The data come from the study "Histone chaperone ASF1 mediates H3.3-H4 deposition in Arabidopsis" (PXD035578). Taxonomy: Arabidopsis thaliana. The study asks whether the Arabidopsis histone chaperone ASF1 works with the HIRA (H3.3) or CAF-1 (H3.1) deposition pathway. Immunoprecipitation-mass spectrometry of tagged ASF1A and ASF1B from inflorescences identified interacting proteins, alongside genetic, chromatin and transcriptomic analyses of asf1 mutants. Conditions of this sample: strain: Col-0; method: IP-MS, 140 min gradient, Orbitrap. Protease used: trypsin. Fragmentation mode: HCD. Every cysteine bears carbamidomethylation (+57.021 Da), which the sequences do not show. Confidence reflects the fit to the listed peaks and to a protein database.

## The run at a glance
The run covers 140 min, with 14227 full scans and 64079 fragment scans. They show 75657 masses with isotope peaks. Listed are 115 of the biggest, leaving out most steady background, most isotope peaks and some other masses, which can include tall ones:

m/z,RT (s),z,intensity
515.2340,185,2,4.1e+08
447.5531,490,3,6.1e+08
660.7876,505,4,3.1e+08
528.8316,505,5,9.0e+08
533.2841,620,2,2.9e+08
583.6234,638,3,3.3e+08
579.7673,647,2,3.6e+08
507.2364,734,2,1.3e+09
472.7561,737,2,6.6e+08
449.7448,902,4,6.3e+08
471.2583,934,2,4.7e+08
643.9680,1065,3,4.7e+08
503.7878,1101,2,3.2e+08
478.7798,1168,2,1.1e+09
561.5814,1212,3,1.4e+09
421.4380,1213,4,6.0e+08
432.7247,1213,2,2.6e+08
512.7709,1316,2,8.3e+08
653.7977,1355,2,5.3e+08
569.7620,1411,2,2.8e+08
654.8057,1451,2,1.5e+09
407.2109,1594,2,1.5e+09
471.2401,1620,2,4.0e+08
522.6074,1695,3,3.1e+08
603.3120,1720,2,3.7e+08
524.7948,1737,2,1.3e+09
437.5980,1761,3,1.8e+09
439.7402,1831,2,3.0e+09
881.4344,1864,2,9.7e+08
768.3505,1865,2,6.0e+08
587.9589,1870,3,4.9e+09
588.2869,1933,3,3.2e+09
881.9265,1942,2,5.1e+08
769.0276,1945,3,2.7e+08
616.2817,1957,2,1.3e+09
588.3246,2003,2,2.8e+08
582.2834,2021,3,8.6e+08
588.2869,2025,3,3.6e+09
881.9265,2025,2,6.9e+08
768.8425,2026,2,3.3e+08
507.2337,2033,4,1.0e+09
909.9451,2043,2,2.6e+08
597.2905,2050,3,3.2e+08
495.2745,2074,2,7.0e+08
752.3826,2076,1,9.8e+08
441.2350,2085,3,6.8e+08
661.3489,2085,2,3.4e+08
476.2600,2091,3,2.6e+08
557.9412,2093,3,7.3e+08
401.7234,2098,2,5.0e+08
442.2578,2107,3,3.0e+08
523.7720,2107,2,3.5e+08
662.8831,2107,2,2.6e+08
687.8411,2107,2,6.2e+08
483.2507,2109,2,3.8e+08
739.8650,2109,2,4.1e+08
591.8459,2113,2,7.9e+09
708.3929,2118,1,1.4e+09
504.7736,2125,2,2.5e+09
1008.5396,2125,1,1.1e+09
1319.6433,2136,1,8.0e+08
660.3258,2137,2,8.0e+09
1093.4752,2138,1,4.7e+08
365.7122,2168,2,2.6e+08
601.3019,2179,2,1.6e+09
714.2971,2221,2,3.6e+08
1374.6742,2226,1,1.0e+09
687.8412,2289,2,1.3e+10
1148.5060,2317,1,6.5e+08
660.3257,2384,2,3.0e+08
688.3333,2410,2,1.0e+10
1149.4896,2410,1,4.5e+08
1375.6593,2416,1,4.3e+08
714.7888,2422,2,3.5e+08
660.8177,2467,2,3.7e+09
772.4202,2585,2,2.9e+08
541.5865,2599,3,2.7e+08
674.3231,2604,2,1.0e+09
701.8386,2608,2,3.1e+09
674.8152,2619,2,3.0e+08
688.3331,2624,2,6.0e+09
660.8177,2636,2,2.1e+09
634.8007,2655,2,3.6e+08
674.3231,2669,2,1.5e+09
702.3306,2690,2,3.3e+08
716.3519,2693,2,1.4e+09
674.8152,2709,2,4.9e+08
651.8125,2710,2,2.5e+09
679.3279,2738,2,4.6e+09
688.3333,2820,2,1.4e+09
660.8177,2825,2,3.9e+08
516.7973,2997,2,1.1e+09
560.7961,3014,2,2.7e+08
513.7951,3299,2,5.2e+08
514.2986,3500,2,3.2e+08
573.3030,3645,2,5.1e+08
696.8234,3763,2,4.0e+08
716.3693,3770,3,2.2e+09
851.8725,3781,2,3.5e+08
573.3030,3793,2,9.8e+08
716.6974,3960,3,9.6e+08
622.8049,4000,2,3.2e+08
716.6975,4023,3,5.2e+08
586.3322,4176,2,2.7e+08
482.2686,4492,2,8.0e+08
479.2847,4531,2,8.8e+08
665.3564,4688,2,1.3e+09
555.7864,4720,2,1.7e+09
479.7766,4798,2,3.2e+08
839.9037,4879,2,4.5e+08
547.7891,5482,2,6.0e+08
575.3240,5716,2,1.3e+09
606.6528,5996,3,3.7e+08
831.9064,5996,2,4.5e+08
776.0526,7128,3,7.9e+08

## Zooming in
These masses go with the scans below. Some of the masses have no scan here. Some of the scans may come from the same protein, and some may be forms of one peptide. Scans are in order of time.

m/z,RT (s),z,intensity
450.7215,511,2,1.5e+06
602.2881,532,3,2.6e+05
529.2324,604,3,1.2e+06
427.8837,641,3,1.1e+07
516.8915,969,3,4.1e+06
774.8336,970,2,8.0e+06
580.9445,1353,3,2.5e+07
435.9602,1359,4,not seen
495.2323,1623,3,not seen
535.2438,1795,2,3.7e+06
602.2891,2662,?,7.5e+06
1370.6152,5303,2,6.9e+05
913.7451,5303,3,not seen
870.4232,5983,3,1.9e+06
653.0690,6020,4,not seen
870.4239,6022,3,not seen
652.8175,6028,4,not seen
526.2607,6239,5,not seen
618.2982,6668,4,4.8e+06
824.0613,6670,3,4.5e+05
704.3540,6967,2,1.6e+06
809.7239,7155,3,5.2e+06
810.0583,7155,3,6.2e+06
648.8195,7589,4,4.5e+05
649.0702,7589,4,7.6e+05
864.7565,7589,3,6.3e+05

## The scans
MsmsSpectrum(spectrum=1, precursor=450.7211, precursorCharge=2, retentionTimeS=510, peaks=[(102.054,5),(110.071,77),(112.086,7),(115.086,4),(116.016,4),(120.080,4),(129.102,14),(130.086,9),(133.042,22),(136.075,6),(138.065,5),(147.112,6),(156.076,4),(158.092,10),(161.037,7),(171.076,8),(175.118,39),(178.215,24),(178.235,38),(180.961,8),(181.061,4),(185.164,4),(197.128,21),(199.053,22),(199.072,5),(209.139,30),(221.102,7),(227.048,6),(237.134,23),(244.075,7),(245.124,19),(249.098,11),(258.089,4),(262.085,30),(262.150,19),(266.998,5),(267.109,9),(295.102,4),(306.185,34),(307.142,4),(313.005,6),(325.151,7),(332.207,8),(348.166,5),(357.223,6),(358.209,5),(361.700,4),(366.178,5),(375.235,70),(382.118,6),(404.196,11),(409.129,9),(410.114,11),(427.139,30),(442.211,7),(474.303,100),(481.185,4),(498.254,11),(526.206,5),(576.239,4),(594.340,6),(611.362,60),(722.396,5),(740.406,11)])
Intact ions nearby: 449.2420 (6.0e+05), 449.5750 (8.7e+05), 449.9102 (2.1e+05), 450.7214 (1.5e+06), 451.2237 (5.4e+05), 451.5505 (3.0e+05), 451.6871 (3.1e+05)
Hits:
#1 CEHVLSR (firm)
From: Calcineurin-binding protein 1 (CABIN1, F4JV59)
Fragment assignments: y1 (175.118), y2 (262.150), y3 (375.235), y4 (474.303), y5 (611.362), y5^2+ (306.185), y6 (740.406), b3 (427.139), b4 (526.206), y1-NH3 (158.092), y2-NH3 (245.124), y3-H2O (357.223), y3-NH3 (358.209), y5-NH3 (594.340), y6-H2O (722.396), y6-H2O^2+ (361.700), b3-H2O (409.129), a1 (133.042), a2 (262.085), p-NH3^2+ (442.211), HV-CO internal (209.139), HV internal (237.134), EH-H2O internal (249.098), EH internal (267.109), EHV-H2O internal (348.166), EHV internal (366.178), imm E (102.054), imm H (110.071), imm R-NH3 (112.086)

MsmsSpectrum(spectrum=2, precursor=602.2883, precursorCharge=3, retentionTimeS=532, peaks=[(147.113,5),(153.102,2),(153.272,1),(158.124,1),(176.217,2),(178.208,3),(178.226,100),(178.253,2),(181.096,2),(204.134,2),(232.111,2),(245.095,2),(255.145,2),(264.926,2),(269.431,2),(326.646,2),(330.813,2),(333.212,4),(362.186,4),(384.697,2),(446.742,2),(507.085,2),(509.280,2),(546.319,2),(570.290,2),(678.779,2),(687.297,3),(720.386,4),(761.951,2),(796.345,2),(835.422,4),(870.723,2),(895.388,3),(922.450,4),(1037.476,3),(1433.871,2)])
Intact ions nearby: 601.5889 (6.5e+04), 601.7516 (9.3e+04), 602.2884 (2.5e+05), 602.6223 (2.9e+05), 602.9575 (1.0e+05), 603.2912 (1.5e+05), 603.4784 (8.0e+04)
Hits:
#1 KKDHCVDSDSSNVSVK (firm)
From: Calcineurin-binding protein 1 (CABIN1, F4JV59)
Fragment assignments: y1 (147.113), y3 (333.212), y5 (546.319), y7 (720.386), y8 (835.422), y9 (922.450), y10 (1037.476), b4 (509.280), b4^2+ (255.145), b6^2+ (384.697), b12^2+ (687.297), b5-NH3^2+ (326.646), b12-NH3^2+ (678.779)

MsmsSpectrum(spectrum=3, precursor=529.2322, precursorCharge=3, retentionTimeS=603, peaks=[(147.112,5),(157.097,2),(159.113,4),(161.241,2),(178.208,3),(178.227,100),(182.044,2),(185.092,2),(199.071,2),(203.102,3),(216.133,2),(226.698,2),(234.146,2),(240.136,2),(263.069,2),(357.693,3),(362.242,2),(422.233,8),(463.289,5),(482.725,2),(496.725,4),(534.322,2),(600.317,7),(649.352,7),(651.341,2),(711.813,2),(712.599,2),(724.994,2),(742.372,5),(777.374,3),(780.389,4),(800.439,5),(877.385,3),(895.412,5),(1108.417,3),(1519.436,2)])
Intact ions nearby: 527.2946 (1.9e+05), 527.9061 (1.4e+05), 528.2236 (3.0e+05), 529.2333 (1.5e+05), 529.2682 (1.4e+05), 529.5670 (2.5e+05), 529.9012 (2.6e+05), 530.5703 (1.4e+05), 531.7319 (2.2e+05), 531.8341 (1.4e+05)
Hits:
#1 VSDM[Oxidation]NQDMDATSKK (firm)
From: Calcineurin-binding protein 1 (CABIN1, F4JV59)
Fragment assignments: y1 (147.112), y3 (362.242), y4 (463.289), y5 (534.322), y6 (649.352), y7 (780.389), y8 (895.412), a2 (159.113)

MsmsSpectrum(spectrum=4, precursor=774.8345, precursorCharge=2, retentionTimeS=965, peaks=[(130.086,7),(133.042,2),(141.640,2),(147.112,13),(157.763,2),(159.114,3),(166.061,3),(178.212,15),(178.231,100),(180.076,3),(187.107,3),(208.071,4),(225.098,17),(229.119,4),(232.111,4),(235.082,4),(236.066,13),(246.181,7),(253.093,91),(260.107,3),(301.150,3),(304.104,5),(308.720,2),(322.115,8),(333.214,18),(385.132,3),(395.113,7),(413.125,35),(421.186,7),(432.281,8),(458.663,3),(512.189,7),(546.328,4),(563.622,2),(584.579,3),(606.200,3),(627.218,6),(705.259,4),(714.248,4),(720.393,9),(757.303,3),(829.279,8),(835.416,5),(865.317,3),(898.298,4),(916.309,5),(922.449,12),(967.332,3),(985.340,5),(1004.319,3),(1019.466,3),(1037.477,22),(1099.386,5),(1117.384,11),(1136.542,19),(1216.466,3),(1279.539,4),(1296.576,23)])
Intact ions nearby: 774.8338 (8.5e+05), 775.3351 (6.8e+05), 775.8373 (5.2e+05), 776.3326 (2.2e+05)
Against scan 2, the neutral mass is about 256.19 Da lighter. Shared peaks include scan 2's y1, y3, y5, y7, y8, y9 and y10. Shifted by that mass: that scan's b4 to 253.093 (b2 here).
Hits:
#1 DHCVDSDSSNVSVK (firm)
From: Calcineurin-binding protein 1 (CABIN1, F4JV59)
Fragment assignments: y1 (147.112), y2 (246.181), y3 (333.214), y4 (432.281), y5 (546.328), y7 (720.393), y8 (835.416), y9 (922.449), y10 (1037.477), y11 (1136.542), y12 (1296.576), b2 (253.093), b3 (413.125), b4 (512.189), b5 (627.218), b6 (714.248), b7 (829.279), b8 (916.309), b8^2+ (458.663), b10 (1117.384), b11 (1216.466), y1-NH3 (130.086), y10-H2O (1019.466), y12-NH3 (1279.539), b2-H2O (235.082), b3-H2O (395.113), b8-H2O (898.298), b9-H2O (985.340), b10-H2O (1099.386), a2 (225.098), a3 (385.132), VS-CO internal (159.114), VS internal (187.107), CV-CO internal (232.111), CV internal (260.107), SNV internal (301.150), imm C(cam) (133.042)

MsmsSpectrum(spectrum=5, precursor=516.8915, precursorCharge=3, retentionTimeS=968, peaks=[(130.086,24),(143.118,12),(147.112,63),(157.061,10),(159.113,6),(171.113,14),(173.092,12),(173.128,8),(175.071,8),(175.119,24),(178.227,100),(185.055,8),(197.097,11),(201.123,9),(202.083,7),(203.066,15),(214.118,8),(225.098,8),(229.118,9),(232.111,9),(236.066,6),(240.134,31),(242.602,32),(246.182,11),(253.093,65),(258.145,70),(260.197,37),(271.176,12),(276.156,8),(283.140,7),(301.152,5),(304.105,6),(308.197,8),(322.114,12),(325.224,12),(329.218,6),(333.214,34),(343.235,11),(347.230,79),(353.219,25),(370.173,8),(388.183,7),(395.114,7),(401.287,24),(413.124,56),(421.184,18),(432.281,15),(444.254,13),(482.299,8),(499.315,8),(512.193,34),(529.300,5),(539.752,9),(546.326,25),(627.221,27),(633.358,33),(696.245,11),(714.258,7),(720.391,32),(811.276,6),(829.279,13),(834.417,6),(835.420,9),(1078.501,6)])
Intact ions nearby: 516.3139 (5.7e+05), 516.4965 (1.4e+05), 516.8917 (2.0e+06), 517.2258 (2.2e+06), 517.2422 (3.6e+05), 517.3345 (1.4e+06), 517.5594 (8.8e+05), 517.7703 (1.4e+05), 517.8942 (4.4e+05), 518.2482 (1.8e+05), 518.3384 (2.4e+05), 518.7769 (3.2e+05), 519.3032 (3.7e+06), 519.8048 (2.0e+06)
The same neutral mass as scan 4, at another charge and at about the same time. Recurring here: that scan's b7, y1, y2, y3, y4, y5, y7 and y8.
Hits:
#1 DHCVDSDSSNVSVK (firm)
From: Calcineurin-binding protein 1 (CABIN1, F4JV59)
Fragment assignments: y1 (147.112), y2 (246.182), y3 (333.214), y4 (432.281), y5 (546.326), y6 (633.358), y7 (720.391), y8 (835.420), b2 (253.093), b3 (413.124), b4 (512.193), b5 (627.221), b6 (714.258), b7 (829.279), y1-NH3 (130.086), y5-NH3 (529.300), b3-H2O (395.114), b6-H2O (696.245), b7-H2O (811.276), a2 (225.098), SNV-H2O internal (283.140), SNV internal (301.152), SSNV internal (388.183)

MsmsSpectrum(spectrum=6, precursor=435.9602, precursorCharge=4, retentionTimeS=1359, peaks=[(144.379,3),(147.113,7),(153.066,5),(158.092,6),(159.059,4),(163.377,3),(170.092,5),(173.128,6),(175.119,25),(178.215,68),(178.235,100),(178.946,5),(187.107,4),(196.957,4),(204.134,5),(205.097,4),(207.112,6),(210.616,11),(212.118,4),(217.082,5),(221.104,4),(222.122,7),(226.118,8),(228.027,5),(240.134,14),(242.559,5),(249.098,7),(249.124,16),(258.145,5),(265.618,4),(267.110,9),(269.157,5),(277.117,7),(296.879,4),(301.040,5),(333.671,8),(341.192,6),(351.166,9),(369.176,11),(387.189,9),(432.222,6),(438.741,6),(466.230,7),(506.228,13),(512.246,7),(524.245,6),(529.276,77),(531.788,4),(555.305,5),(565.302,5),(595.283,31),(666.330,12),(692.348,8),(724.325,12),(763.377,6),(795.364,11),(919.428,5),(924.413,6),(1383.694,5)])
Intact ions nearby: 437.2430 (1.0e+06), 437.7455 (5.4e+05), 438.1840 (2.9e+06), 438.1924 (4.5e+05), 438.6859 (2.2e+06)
Hits:
#1 EKEPVFSEEHPQER (firm)
From: Calcineurin-binding protein 1 (CABIN1, F4JV59)
Fragment assignments: y1 (175.119), y3 (432.222), y4 (529.276), y5 (666.330), y5^2+ (333.671), y6 (795.364), y7 (924.413), y8^2+ (506.228), b2 (258.145), b3 (387.189), y1-NH3 (158.092), y4-NH3 (512.246), b2-H2O (240.134), b3-H2O (369.176), b4-H2O (466.230), b5-H2O (565.302)

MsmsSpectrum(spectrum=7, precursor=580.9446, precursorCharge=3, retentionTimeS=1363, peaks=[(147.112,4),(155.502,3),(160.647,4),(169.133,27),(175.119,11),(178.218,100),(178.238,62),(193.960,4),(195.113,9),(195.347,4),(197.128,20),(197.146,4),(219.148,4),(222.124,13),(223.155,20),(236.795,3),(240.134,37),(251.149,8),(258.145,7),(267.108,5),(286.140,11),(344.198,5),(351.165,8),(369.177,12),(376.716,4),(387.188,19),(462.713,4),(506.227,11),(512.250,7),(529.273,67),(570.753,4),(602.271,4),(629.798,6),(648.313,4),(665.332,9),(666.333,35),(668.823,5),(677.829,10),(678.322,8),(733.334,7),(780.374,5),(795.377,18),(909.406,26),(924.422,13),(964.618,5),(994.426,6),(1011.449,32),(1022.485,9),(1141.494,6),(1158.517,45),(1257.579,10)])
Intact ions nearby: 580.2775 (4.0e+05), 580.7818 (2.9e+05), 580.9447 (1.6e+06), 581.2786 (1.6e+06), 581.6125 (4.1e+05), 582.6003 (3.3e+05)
Same neutral mass as scan 6, at another charge and at about the same time. Recurring here: that scan's b2, b3, y1, y4, y5, y6, y7 and y8^2+.
Hits:
#1 EKEPVFSEEHPQER (firm)
From: Calcineurin-binding protein 1 (CABIN1, F4JV59)
Fragment assignments: y1 (175.119), y4 (529.273), y5 (666.333), y6 (795.377), y7 (924.422), y7^2+ (462.713), y8 (1011.449), y8^2+ (506.227), y9 (1158.517), y10 (1257.579), y11^2+ (677.829), b2 (258.145), b3 (387.188), y4-NH3 (512.250), y8-NH3 (994.426), y9-NH3 (1141.494), y9-H2O^2+ (570.753), y11-H2O^2+ (668.823), y12-H2O^2+ (733.334), b2-H2O (240.134), b3-H2O (369.177), PV-CO internal (169.133), PV internal (197.128), EH internal (267.108), PVF internal (344.198)

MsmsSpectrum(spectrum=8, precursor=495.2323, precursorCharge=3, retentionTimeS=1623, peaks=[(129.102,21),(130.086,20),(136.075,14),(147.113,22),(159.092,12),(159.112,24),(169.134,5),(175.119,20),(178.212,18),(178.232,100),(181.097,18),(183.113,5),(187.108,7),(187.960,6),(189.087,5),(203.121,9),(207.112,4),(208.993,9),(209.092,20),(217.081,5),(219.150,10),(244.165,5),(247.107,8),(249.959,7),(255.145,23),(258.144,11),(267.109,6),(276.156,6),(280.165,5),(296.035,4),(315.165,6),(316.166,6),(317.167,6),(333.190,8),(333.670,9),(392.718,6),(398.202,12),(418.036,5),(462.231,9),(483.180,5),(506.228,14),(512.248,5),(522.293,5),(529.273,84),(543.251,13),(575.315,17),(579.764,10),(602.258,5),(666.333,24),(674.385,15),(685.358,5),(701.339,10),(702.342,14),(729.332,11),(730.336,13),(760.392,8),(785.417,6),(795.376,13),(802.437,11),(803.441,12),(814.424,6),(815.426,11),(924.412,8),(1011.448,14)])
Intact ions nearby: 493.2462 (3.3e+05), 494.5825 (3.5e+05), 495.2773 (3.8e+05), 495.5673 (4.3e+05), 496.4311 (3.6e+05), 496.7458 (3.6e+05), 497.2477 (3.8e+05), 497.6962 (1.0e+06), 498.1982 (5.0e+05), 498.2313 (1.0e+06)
Relative to scan 6, this peptide measures about 257.14 Da lighter. Recurring here: scan 6's y1, y4, y5, y5^2+, y6, y7 and y8^2+.
Hits:
#1 EPVFSEEHPQER (firm)
From: Calcineurin-binding protein 1 (CABIN1, F4JV59)
Fragment assignments: y1 (175.119), y4 (529.273), y5 (666.333), y5^2+ (333.670), y6 (795.376), y7 (924.412), y8 (1011.448), y8^2+ (506.228), y9^2+ (579.764), y4-NH3 (512.248), b2-H2O (209.092), SEEH internal (483.180)

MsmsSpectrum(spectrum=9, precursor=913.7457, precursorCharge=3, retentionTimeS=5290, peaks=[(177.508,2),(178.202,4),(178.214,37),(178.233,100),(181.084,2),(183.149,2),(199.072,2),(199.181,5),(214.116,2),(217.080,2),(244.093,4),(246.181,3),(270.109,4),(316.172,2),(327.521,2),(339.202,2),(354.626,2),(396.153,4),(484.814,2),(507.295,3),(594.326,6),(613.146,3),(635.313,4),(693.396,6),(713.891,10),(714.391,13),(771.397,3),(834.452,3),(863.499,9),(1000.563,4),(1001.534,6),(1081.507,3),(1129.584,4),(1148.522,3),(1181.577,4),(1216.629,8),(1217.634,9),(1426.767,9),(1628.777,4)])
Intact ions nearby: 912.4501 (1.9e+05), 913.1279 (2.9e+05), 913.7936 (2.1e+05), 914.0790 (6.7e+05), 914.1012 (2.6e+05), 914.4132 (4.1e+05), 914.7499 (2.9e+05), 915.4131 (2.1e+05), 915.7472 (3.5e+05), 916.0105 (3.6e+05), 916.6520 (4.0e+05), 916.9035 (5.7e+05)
Hits:
#1 ESAGSFCNEESDPISEHAVVSNFVK (good)
From: Calcineurin-binding protein 1 (CABIN1, F4JV59)
Fragment assignments: y2 (246.181), y4 (507.295), y5 (594.326), y6 (693.396), y8 (863.499), y9 (1000.563), y10 (1129.584), y11 (1216.629), y13 (1426.767), y13^2+ (713.891), y14^2+ (771.397), b2 (217.080), b2-H2O (199.072), b3-H2O (270.109), PISEHA internal (635.313), y13^2+ 13C (714.391), y11 13C (1217.634)

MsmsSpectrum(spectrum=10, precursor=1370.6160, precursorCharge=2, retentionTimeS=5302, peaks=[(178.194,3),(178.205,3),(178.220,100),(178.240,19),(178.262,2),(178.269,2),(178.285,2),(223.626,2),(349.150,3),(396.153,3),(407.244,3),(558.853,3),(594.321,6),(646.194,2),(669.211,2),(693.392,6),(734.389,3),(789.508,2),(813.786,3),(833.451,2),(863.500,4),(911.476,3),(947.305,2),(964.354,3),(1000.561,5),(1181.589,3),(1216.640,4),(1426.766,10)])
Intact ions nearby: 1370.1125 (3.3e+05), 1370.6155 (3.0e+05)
Hits:
#1 ESAGSFCNEESDPISEHAVVSNFVK at M+1 (good)
From: Calcineurin-binding protein 1 (CABIN1, F4JV59)
Fragment assignments: y5 (594.321), y6 (693.392), y8 (863.500), y9 (1000.561), y11 (1216.640), y13 (1426.766), b9-H2O (964.354)

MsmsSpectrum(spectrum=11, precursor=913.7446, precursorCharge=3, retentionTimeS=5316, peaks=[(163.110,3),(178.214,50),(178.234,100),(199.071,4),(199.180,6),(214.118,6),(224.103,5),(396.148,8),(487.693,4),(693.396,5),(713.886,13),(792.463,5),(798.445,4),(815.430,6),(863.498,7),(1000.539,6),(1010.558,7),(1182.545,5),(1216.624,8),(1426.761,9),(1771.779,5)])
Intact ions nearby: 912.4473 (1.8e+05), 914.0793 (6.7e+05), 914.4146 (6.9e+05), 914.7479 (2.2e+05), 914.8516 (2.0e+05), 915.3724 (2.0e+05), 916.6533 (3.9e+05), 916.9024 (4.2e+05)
The same precursor as scan 9 and at about the same time. Recurring here: that scan's y6, y8, y11, y13 and y13^2+.
Hits:
#1 ESAGSFCNEESDPISEHAVVSNFVK (good)
From: Calcineurin-binding protein 1 (CABIN1, F4JV59)
Fragment assignments: y6 (693.396), y7 (792.463), y8 (863.498), y9 (1000.539), y11 (1216.624), y13 (1426.761), y13^2+ (713.886), b2-H2O (199.071)

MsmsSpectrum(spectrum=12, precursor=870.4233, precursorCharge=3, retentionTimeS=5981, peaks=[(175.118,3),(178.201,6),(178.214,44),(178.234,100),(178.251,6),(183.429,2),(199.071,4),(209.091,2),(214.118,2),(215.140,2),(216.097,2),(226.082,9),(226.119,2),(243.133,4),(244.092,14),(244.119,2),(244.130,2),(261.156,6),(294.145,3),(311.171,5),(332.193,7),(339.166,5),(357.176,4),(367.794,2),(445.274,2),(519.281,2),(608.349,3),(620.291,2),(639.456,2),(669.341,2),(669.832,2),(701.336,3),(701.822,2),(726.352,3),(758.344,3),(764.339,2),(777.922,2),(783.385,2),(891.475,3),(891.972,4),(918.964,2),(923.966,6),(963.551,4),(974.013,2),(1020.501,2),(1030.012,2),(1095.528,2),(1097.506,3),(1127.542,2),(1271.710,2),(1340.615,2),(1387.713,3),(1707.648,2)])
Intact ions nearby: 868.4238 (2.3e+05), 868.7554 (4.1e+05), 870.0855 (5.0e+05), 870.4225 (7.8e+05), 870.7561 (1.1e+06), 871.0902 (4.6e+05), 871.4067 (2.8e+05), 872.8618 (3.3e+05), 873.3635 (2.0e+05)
Hits:
#1 ENLENYGAYHM[Oxidation]GHLLLEYIANK at M+1 (good)
From: Calcineurin-binding protein 1 (CABIN1, F4JV59)
Fragment assignments: y2 (261.156), y3 (332.193), y4 (445.274), y8 (963.551), b2 (244.092), b3 (357.176), y2-NH3 (244.130), b2-H2O (226.082), b3-H2O (339.166), a2 (216.097)

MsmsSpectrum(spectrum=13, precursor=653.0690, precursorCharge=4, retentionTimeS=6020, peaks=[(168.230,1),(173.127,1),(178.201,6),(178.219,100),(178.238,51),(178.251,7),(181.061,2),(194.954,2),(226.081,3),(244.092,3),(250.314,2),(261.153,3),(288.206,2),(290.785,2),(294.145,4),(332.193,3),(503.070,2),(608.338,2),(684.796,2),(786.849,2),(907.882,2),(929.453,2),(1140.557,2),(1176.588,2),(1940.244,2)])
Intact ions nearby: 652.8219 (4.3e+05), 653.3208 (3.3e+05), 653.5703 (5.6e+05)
Hits:
#1 ENLENYGAYHM[Oxidation]GHLLLEYIANK at M+1 (tentative)
From: Calcineurin-binding protein 1 (CABIN1, F4JV59), if the peptide is right
Fragment assignments: y2 (261.153), y3 (332.193), y5 (608.338), b2 (244.092), b2-H2O (226.081)

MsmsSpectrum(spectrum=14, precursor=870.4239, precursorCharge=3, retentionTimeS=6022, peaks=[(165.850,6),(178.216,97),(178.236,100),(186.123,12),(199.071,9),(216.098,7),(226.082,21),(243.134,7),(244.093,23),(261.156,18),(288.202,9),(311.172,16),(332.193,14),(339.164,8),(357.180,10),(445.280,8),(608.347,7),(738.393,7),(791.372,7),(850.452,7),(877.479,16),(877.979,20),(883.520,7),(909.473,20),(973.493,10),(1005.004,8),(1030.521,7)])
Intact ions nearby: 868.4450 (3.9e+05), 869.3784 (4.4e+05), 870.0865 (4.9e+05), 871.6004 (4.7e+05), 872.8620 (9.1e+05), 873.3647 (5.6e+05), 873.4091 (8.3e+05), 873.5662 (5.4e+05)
Hits:
#1 ENLENYGAYHM[Oxidation]GHLLLEYIANK at M+1 (good)
From: Calcineurin-binding protein 1 (CABIN1, F4JV59)
Fragment assignments: y2 (261.156), y3 (332.193), y4 (445.280), y5 (608.347), y7 (850.452), y17^2+ (1005.004), b2 (244.093), b3 (357.180), b2-H2O (226.082), b3-H2O (339.164), a2 (216.098)

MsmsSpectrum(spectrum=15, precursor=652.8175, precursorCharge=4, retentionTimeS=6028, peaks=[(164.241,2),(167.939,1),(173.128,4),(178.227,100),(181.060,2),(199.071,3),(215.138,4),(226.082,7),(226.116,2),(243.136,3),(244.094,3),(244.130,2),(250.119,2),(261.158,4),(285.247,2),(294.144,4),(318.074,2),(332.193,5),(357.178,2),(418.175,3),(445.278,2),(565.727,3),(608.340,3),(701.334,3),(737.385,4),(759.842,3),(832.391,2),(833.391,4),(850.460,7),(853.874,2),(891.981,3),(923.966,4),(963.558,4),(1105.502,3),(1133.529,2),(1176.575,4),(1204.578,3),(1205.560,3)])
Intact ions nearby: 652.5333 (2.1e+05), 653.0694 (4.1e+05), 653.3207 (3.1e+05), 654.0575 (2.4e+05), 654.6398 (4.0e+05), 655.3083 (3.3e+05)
Hits:
#1 ENLENYGAYHM[Oxidation]GHLLLEYIANK (good)
From: Calcineurin-binding protein 1 (CABIN1, F4JV59)
Fragment assignments: y2 (261.158), y3 (332.193), y4 (445.278), y5 (608.340), y6 (737.385), y8 (963.558), b2 (244.094), b3 (357.178), y2-NH3 (244.130), b2-H2O (226.082)

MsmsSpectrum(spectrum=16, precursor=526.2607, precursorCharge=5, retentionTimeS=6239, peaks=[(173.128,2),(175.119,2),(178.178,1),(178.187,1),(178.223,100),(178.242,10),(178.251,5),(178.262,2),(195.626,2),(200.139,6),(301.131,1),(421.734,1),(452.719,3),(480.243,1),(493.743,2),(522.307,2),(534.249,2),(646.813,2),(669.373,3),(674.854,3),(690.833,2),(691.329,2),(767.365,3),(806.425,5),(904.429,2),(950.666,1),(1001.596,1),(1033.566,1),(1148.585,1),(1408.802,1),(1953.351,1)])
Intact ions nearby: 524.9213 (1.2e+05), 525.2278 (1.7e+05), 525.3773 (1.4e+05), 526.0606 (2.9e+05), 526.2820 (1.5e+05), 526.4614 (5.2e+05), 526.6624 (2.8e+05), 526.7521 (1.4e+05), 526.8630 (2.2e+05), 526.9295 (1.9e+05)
Hits:
#1 DRKPECSLFLAELYHDFDSKR at M+1 (good)
From: Calcineurin-binding protein 1 (CABIN1, F4JV59)
Fragment assignments: y1 (175.119), y3^2+ (195.626), y6 (767.365), y7 (904.429), y7^2+ (452.719), y8^2+ (534.249), y11^2+ (690.833), b8^2+ (493.743), y11^2+ 13C (691.329)

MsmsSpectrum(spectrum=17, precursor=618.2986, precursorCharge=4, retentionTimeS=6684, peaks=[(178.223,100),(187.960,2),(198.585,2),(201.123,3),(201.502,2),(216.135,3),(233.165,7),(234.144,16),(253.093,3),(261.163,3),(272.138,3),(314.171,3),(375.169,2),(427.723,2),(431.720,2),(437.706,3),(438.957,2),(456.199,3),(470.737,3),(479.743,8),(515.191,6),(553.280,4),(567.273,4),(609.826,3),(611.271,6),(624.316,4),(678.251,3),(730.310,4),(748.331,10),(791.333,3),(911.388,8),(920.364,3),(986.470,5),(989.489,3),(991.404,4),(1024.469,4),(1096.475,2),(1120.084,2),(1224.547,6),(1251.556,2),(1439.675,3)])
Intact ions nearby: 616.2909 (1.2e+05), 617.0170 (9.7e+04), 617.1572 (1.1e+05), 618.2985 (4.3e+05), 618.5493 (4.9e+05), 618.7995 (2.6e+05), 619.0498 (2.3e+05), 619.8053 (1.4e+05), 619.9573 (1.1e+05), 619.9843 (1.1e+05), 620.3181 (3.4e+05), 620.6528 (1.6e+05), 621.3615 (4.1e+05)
Hits:
#1 DRKPECSLFLAELYHDFDSK (good)
From: Calcineurin-binding protein 1 (CABIN1, F4JV59)
Fragment assignments: y2 (234.144), y5 (611.271), y6 (748.331), y7 (911.388), y7^2+ (456.199), y8 (1024.469), y10 (1224.547), b2 (272.138), b8 (986.470), b9^2+ (567.273), y2-H2O (216.135), y6-H2O (730.310), LAE internal (314.171), HDFD internal (515.191)

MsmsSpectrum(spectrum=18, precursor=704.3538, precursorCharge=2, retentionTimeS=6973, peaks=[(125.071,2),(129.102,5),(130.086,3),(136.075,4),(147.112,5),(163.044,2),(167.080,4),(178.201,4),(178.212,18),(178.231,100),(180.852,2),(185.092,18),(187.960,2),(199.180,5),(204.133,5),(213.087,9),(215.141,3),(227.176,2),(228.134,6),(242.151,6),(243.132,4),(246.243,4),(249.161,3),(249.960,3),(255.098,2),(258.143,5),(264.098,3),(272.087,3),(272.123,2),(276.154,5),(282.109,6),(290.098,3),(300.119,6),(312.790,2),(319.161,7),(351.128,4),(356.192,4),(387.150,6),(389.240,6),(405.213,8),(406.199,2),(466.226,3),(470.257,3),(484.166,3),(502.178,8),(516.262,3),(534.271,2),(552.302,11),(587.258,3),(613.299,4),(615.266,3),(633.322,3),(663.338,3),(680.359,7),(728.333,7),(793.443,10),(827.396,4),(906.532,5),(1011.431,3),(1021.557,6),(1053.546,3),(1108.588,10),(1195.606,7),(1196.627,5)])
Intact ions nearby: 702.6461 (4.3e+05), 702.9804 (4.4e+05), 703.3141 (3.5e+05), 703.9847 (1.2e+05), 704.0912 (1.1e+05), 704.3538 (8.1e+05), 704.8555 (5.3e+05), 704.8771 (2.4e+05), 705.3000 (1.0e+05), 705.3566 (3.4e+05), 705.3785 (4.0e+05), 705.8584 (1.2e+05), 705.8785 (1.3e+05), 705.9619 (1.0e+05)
Hits:
#1 DPSSDILQYLEK (firm)
From: Calcineurin-binding protein 1 (CABIN1, F4JV59)
Fragment assignments: y1 (147.112), y2 (276.154), y3 (389.240), y4 (552.302), y5 (680.359), y6 (793.443), y7 (906.532), y8 (1021.557), y9 (1108.588), y10 (1195.606), b2 (213.087), b3 (300.119), b4 (387.150), b5 (502.178), b6 (615.266), b7 (728.333), y1-H2O (129.102), y1-NH3 (130.086), y2-H2O (258.143), y5-NH3 (663.338), b3-H2O (282.109), b5-H2O (484.166), a2 (185.092), a3 (272.123), SSD-H2O internal (272.087), SSD internal (290.098), LQY internal (405.213), YLE internal (406.199), DILQ internal (470.257), imm Y (136.075)

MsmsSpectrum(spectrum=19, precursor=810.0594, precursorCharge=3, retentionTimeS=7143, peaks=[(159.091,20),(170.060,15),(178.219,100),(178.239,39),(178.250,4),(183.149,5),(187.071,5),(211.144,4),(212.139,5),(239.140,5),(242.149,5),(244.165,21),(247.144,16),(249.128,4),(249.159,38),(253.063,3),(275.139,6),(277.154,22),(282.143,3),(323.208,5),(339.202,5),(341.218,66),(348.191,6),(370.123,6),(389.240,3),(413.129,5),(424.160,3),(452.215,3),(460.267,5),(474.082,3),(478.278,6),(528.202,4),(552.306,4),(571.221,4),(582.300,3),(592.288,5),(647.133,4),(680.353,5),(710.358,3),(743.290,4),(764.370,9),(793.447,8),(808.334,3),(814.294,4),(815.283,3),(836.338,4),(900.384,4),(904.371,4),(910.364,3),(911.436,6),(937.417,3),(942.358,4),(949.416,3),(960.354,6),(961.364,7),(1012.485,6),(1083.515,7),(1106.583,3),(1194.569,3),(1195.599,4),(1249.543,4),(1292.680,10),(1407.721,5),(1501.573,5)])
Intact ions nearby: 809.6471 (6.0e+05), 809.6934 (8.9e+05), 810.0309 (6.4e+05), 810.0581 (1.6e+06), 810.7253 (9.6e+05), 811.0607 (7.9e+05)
Hits:
#1 EGLEFDNSKDPSSDILQYLEK at M+1 (good)
From: Calcineurin-binding protein 1 (CABIN1, F4JV59)
Fragment assignments: y3 (389.240), y4 (552.306), y5 (680.353), y6 (793.447), y10 (1195.599), y11 (1292.680), y12 (1407.721), b2 (187.071), b3-H2O (282.143)

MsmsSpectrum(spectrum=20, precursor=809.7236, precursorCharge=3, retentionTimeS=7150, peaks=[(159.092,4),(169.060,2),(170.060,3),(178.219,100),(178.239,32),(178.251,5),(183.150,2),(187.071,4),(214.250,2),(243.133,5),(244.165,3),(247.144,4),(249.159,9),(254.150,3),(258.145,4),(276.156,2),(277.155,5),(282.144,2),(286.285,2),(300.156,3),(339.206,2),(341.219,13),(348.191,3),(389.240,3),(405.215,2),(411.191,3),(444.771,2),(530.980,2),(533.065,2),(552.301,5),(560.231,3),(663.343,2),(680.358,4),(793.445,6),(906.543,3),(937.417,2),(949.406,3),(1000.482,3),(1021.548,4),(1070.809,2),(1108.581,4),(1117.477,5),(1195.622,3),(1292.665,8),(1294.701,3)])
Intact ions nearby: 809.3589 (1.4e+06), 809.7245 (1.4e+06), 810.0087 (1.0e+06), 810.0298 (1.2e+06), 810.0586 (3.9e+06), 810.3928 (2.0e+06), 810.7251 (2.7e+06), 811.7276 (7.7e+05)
Compared with scan 18, the neutral mass is about 1019.46 Da heavier. Shared peaks include scan 18's y3, y4, y5, y6, y7, y8, y9 and y10.
Hits:
#1 EGLEFDNSKDPSSDILQYLEK (firm)
From: Calcineurin-binding protein 1 (CABIN1, F4JV59)
Fragment assignments: y2 (276.156), y3 (389.240), y4 (552.301), y5 (680.358), y6 (793.445), y7 (906.543), y8 (1021.548), y9 (1108.581), y10 (1195.622), y11 (1292.665), b2 (187.071), b3 (300.156), y2-H2O (258.145), y5-NH3 (663.343), y7-H2O^2+ (444.771), b2-H2O (169.060), b3-H2O (282.144), b4-H2O (411.191), b10-H2O (1117.477), LQY internal (405.215)

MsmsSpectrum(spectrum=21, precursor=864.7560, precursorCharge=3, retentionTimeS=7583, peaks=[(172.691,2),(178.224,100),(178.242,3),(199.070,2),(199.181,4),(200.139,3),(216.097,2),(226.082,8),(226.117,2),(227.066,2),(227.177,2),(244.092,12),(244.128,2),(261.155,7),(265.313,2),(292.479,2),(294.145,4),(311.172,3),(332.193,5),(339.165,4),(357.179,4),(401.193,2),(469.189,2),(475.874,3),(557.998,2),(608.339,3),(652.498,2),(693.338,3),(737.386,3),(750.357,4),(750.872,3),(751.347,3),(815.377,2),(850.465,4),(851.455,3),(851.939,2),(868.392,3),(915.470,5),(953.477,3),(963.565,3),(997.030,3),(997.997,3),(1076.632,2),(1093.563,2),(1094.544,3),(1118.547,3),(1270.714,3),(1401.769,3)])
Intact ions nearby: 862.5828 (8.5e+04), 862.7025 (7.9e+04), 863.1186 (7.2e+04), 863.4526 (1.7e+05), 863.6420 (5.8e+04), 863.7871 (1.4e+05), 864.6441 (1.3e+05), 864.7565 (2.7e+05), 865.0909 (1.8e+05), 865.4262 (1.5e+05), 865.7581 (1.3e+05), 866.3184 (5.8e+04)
Compared with scan 15, this peptide measures about 15.99 Da lighter. The peaks in common include that scan's b2, b3, y2, y3, y5 and y6.
Hits:
#1 ENLENYGAYHMGHLLLEYIANK (firm)
From: Calcineurin-binding protein 1 (CABIN1, F4JV59)
Fragment assignments: y2 (261.155), y3 (332.193), y5 (608.339), y6 (737.386), y7 (850.465), y9 (1076.632), y11 (1270.714), y12 (1401.769), y16^2+ (915.470), y19^2+ (1118.547), b2 (244.092), b3 (357.179), y2-NH3 (244.128), b2-H2O (226.082), b2-NH3 (227.066), b3-H2O (339.165), b4-NH3 (469.189), a2 (216.097)

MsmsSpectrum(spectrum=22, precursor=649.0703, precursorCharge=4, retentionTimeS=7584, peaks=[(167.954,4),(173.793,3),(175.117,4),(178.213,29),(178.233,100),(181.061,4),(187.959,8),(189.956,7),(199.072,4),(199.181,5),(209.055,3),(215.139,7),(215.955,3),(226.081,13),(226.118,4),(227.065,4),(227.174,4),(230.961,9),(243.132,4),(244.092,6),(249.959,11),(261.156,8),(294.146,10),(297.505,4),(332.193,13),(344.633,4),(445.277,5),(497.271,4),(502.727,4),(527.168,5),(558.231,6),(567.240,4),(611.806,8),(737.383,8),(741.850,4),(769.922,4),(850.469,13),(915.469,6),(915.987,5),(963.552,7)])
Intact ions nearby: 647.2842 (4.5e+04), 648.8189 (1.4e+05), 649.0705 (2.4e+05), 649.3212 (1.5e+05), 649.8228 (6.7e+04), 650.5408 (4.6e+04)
Hits:
#1 ENLENYGAYHMGHLLLEYIANK at M+1 (good)
From: Calcineurin-binding protein 1 (CABIN1, F4JV59)
Fragment assignments: y2 (261.156), y3 (332.193), y4 (445.277), y6 (737.383), y7 (850.469), y8 (963.552), y16^2+ (915.469), b2 (244.092), b2-H2O (226.081), b2-NH3 (227.065)

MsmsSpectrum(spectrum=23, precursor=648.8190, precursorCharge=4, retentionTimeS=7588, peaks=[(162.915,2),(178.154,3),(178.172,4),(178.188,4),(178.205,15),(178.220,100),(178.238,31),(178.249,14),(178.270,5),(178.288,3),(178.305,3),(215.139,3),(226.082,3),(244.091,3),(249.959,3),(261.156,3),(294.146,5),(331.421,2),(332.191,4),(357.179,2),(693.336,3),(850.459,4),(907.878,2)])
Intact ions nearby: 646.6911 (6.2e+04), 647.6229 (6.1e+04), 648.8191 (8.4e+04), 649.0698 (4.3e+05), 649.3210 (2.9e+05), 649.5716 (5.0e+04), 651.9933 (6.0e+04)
The same neutral mass as scan 21, at another charge and at about the same time. Shared peaks include that scan's b2, b3, y2, y3 and y7.
Hits:
#1 ENLENYGAYHMGHLLLEYIANK (tentative)
From: Calcineurin-binding protein 1 (CABIN1, F4JV59), if the peptide is right
Fragment assignments: y2 (261.156), y3 (332.191), y7 (850.459), b2 (244.091), b3 (357.179), b2-H2O (226.082)

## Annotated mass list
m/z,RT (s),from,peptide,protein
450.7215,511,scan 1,CEHVLSR,CABIN1
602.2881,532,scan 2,KKDHCVDSDSSNVSVK,CABIN1
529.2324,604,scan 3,VSDM[Oxidation]NQDMDATSKK,CABIN1
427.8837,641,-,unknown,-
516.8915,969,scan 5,DHCVDSDSSNVSVK,CABIN1
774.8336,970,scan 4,DHCVDSDSSNVSVK,CABIN1
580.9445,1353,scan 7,EKEPVFSEEHPQER,CABIN1
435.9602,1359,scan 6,EKEPVFSEEHPQER,CABIN1
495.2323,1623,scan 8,EPVFSEEHPQER,CABIN1
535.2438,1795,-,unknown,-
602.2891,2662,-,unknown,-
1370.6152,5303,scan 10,ESAGSFCNEESDPISEHAVVSNFVK at M+1,CABIN1
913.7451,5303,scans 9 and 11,ESAGSFCNEESDPISEHAVVSNFVK,CABIN1
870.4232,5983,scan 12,ENLENYGAYHM[Oxidation]GHLLLEYIANK at M+1,CABIN1
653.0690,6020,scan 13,ENLENYGAYHM[Oxidation]GHLLLEYIANK at M+1 (uncertain),"CABIN1, if the peptide is right"
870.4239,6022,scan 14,ENLENYGAYHM[Oxidation]GHLLLEYIANK at M+1,CABIN1
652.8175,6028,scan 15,ENLENYGAYHM[Oxidation]GHLLLEYIANK,CABIN1
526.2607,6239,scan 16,DRKPECSLFLAELYHDFDSKR at M+1,CABIN1
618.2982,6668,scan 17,DRKPECSLFLAELYHDFDSK,CABIN1
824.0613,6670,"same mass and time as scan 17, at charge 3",DRKPECSLFLAELYHDFDSK,CABIN1
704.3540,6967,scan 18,DPSSDILQYLEK,CABIN1
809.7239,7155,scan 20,EGLEFDNSKDPSSDILQYLEK,CABIN1
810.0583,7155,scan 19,EGLEFDNSKDPSSDILQYLEK at M+1,CABIN1
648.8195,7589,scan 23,ENLENYGAYHMGHLLLEYIANK (uncertain),"CABIN1, if the peptide is right"
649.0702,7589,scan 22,ENLENYGAYHMGHLLLEYIANK at M+1,CABIN1
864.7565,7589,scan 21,ENLENYGAYHMGHLLLEYIANK,CABIN1

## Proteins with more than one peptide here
- Scans 1, 2, 3, 4, 5, 6, 7, 8, 9, 10, 11, 12, 14, 15, 16, 17, 18, 19, 20, 21 and 22: 12 peptides of Calcineurin-binding protein 1 (CABIN1, F4JV59). These scans cover residues 225-238, 295-310, 324-337, 353-373, 383-436 and 455-475 of its 1863 residues. Scans 13 and 23 may belong here too.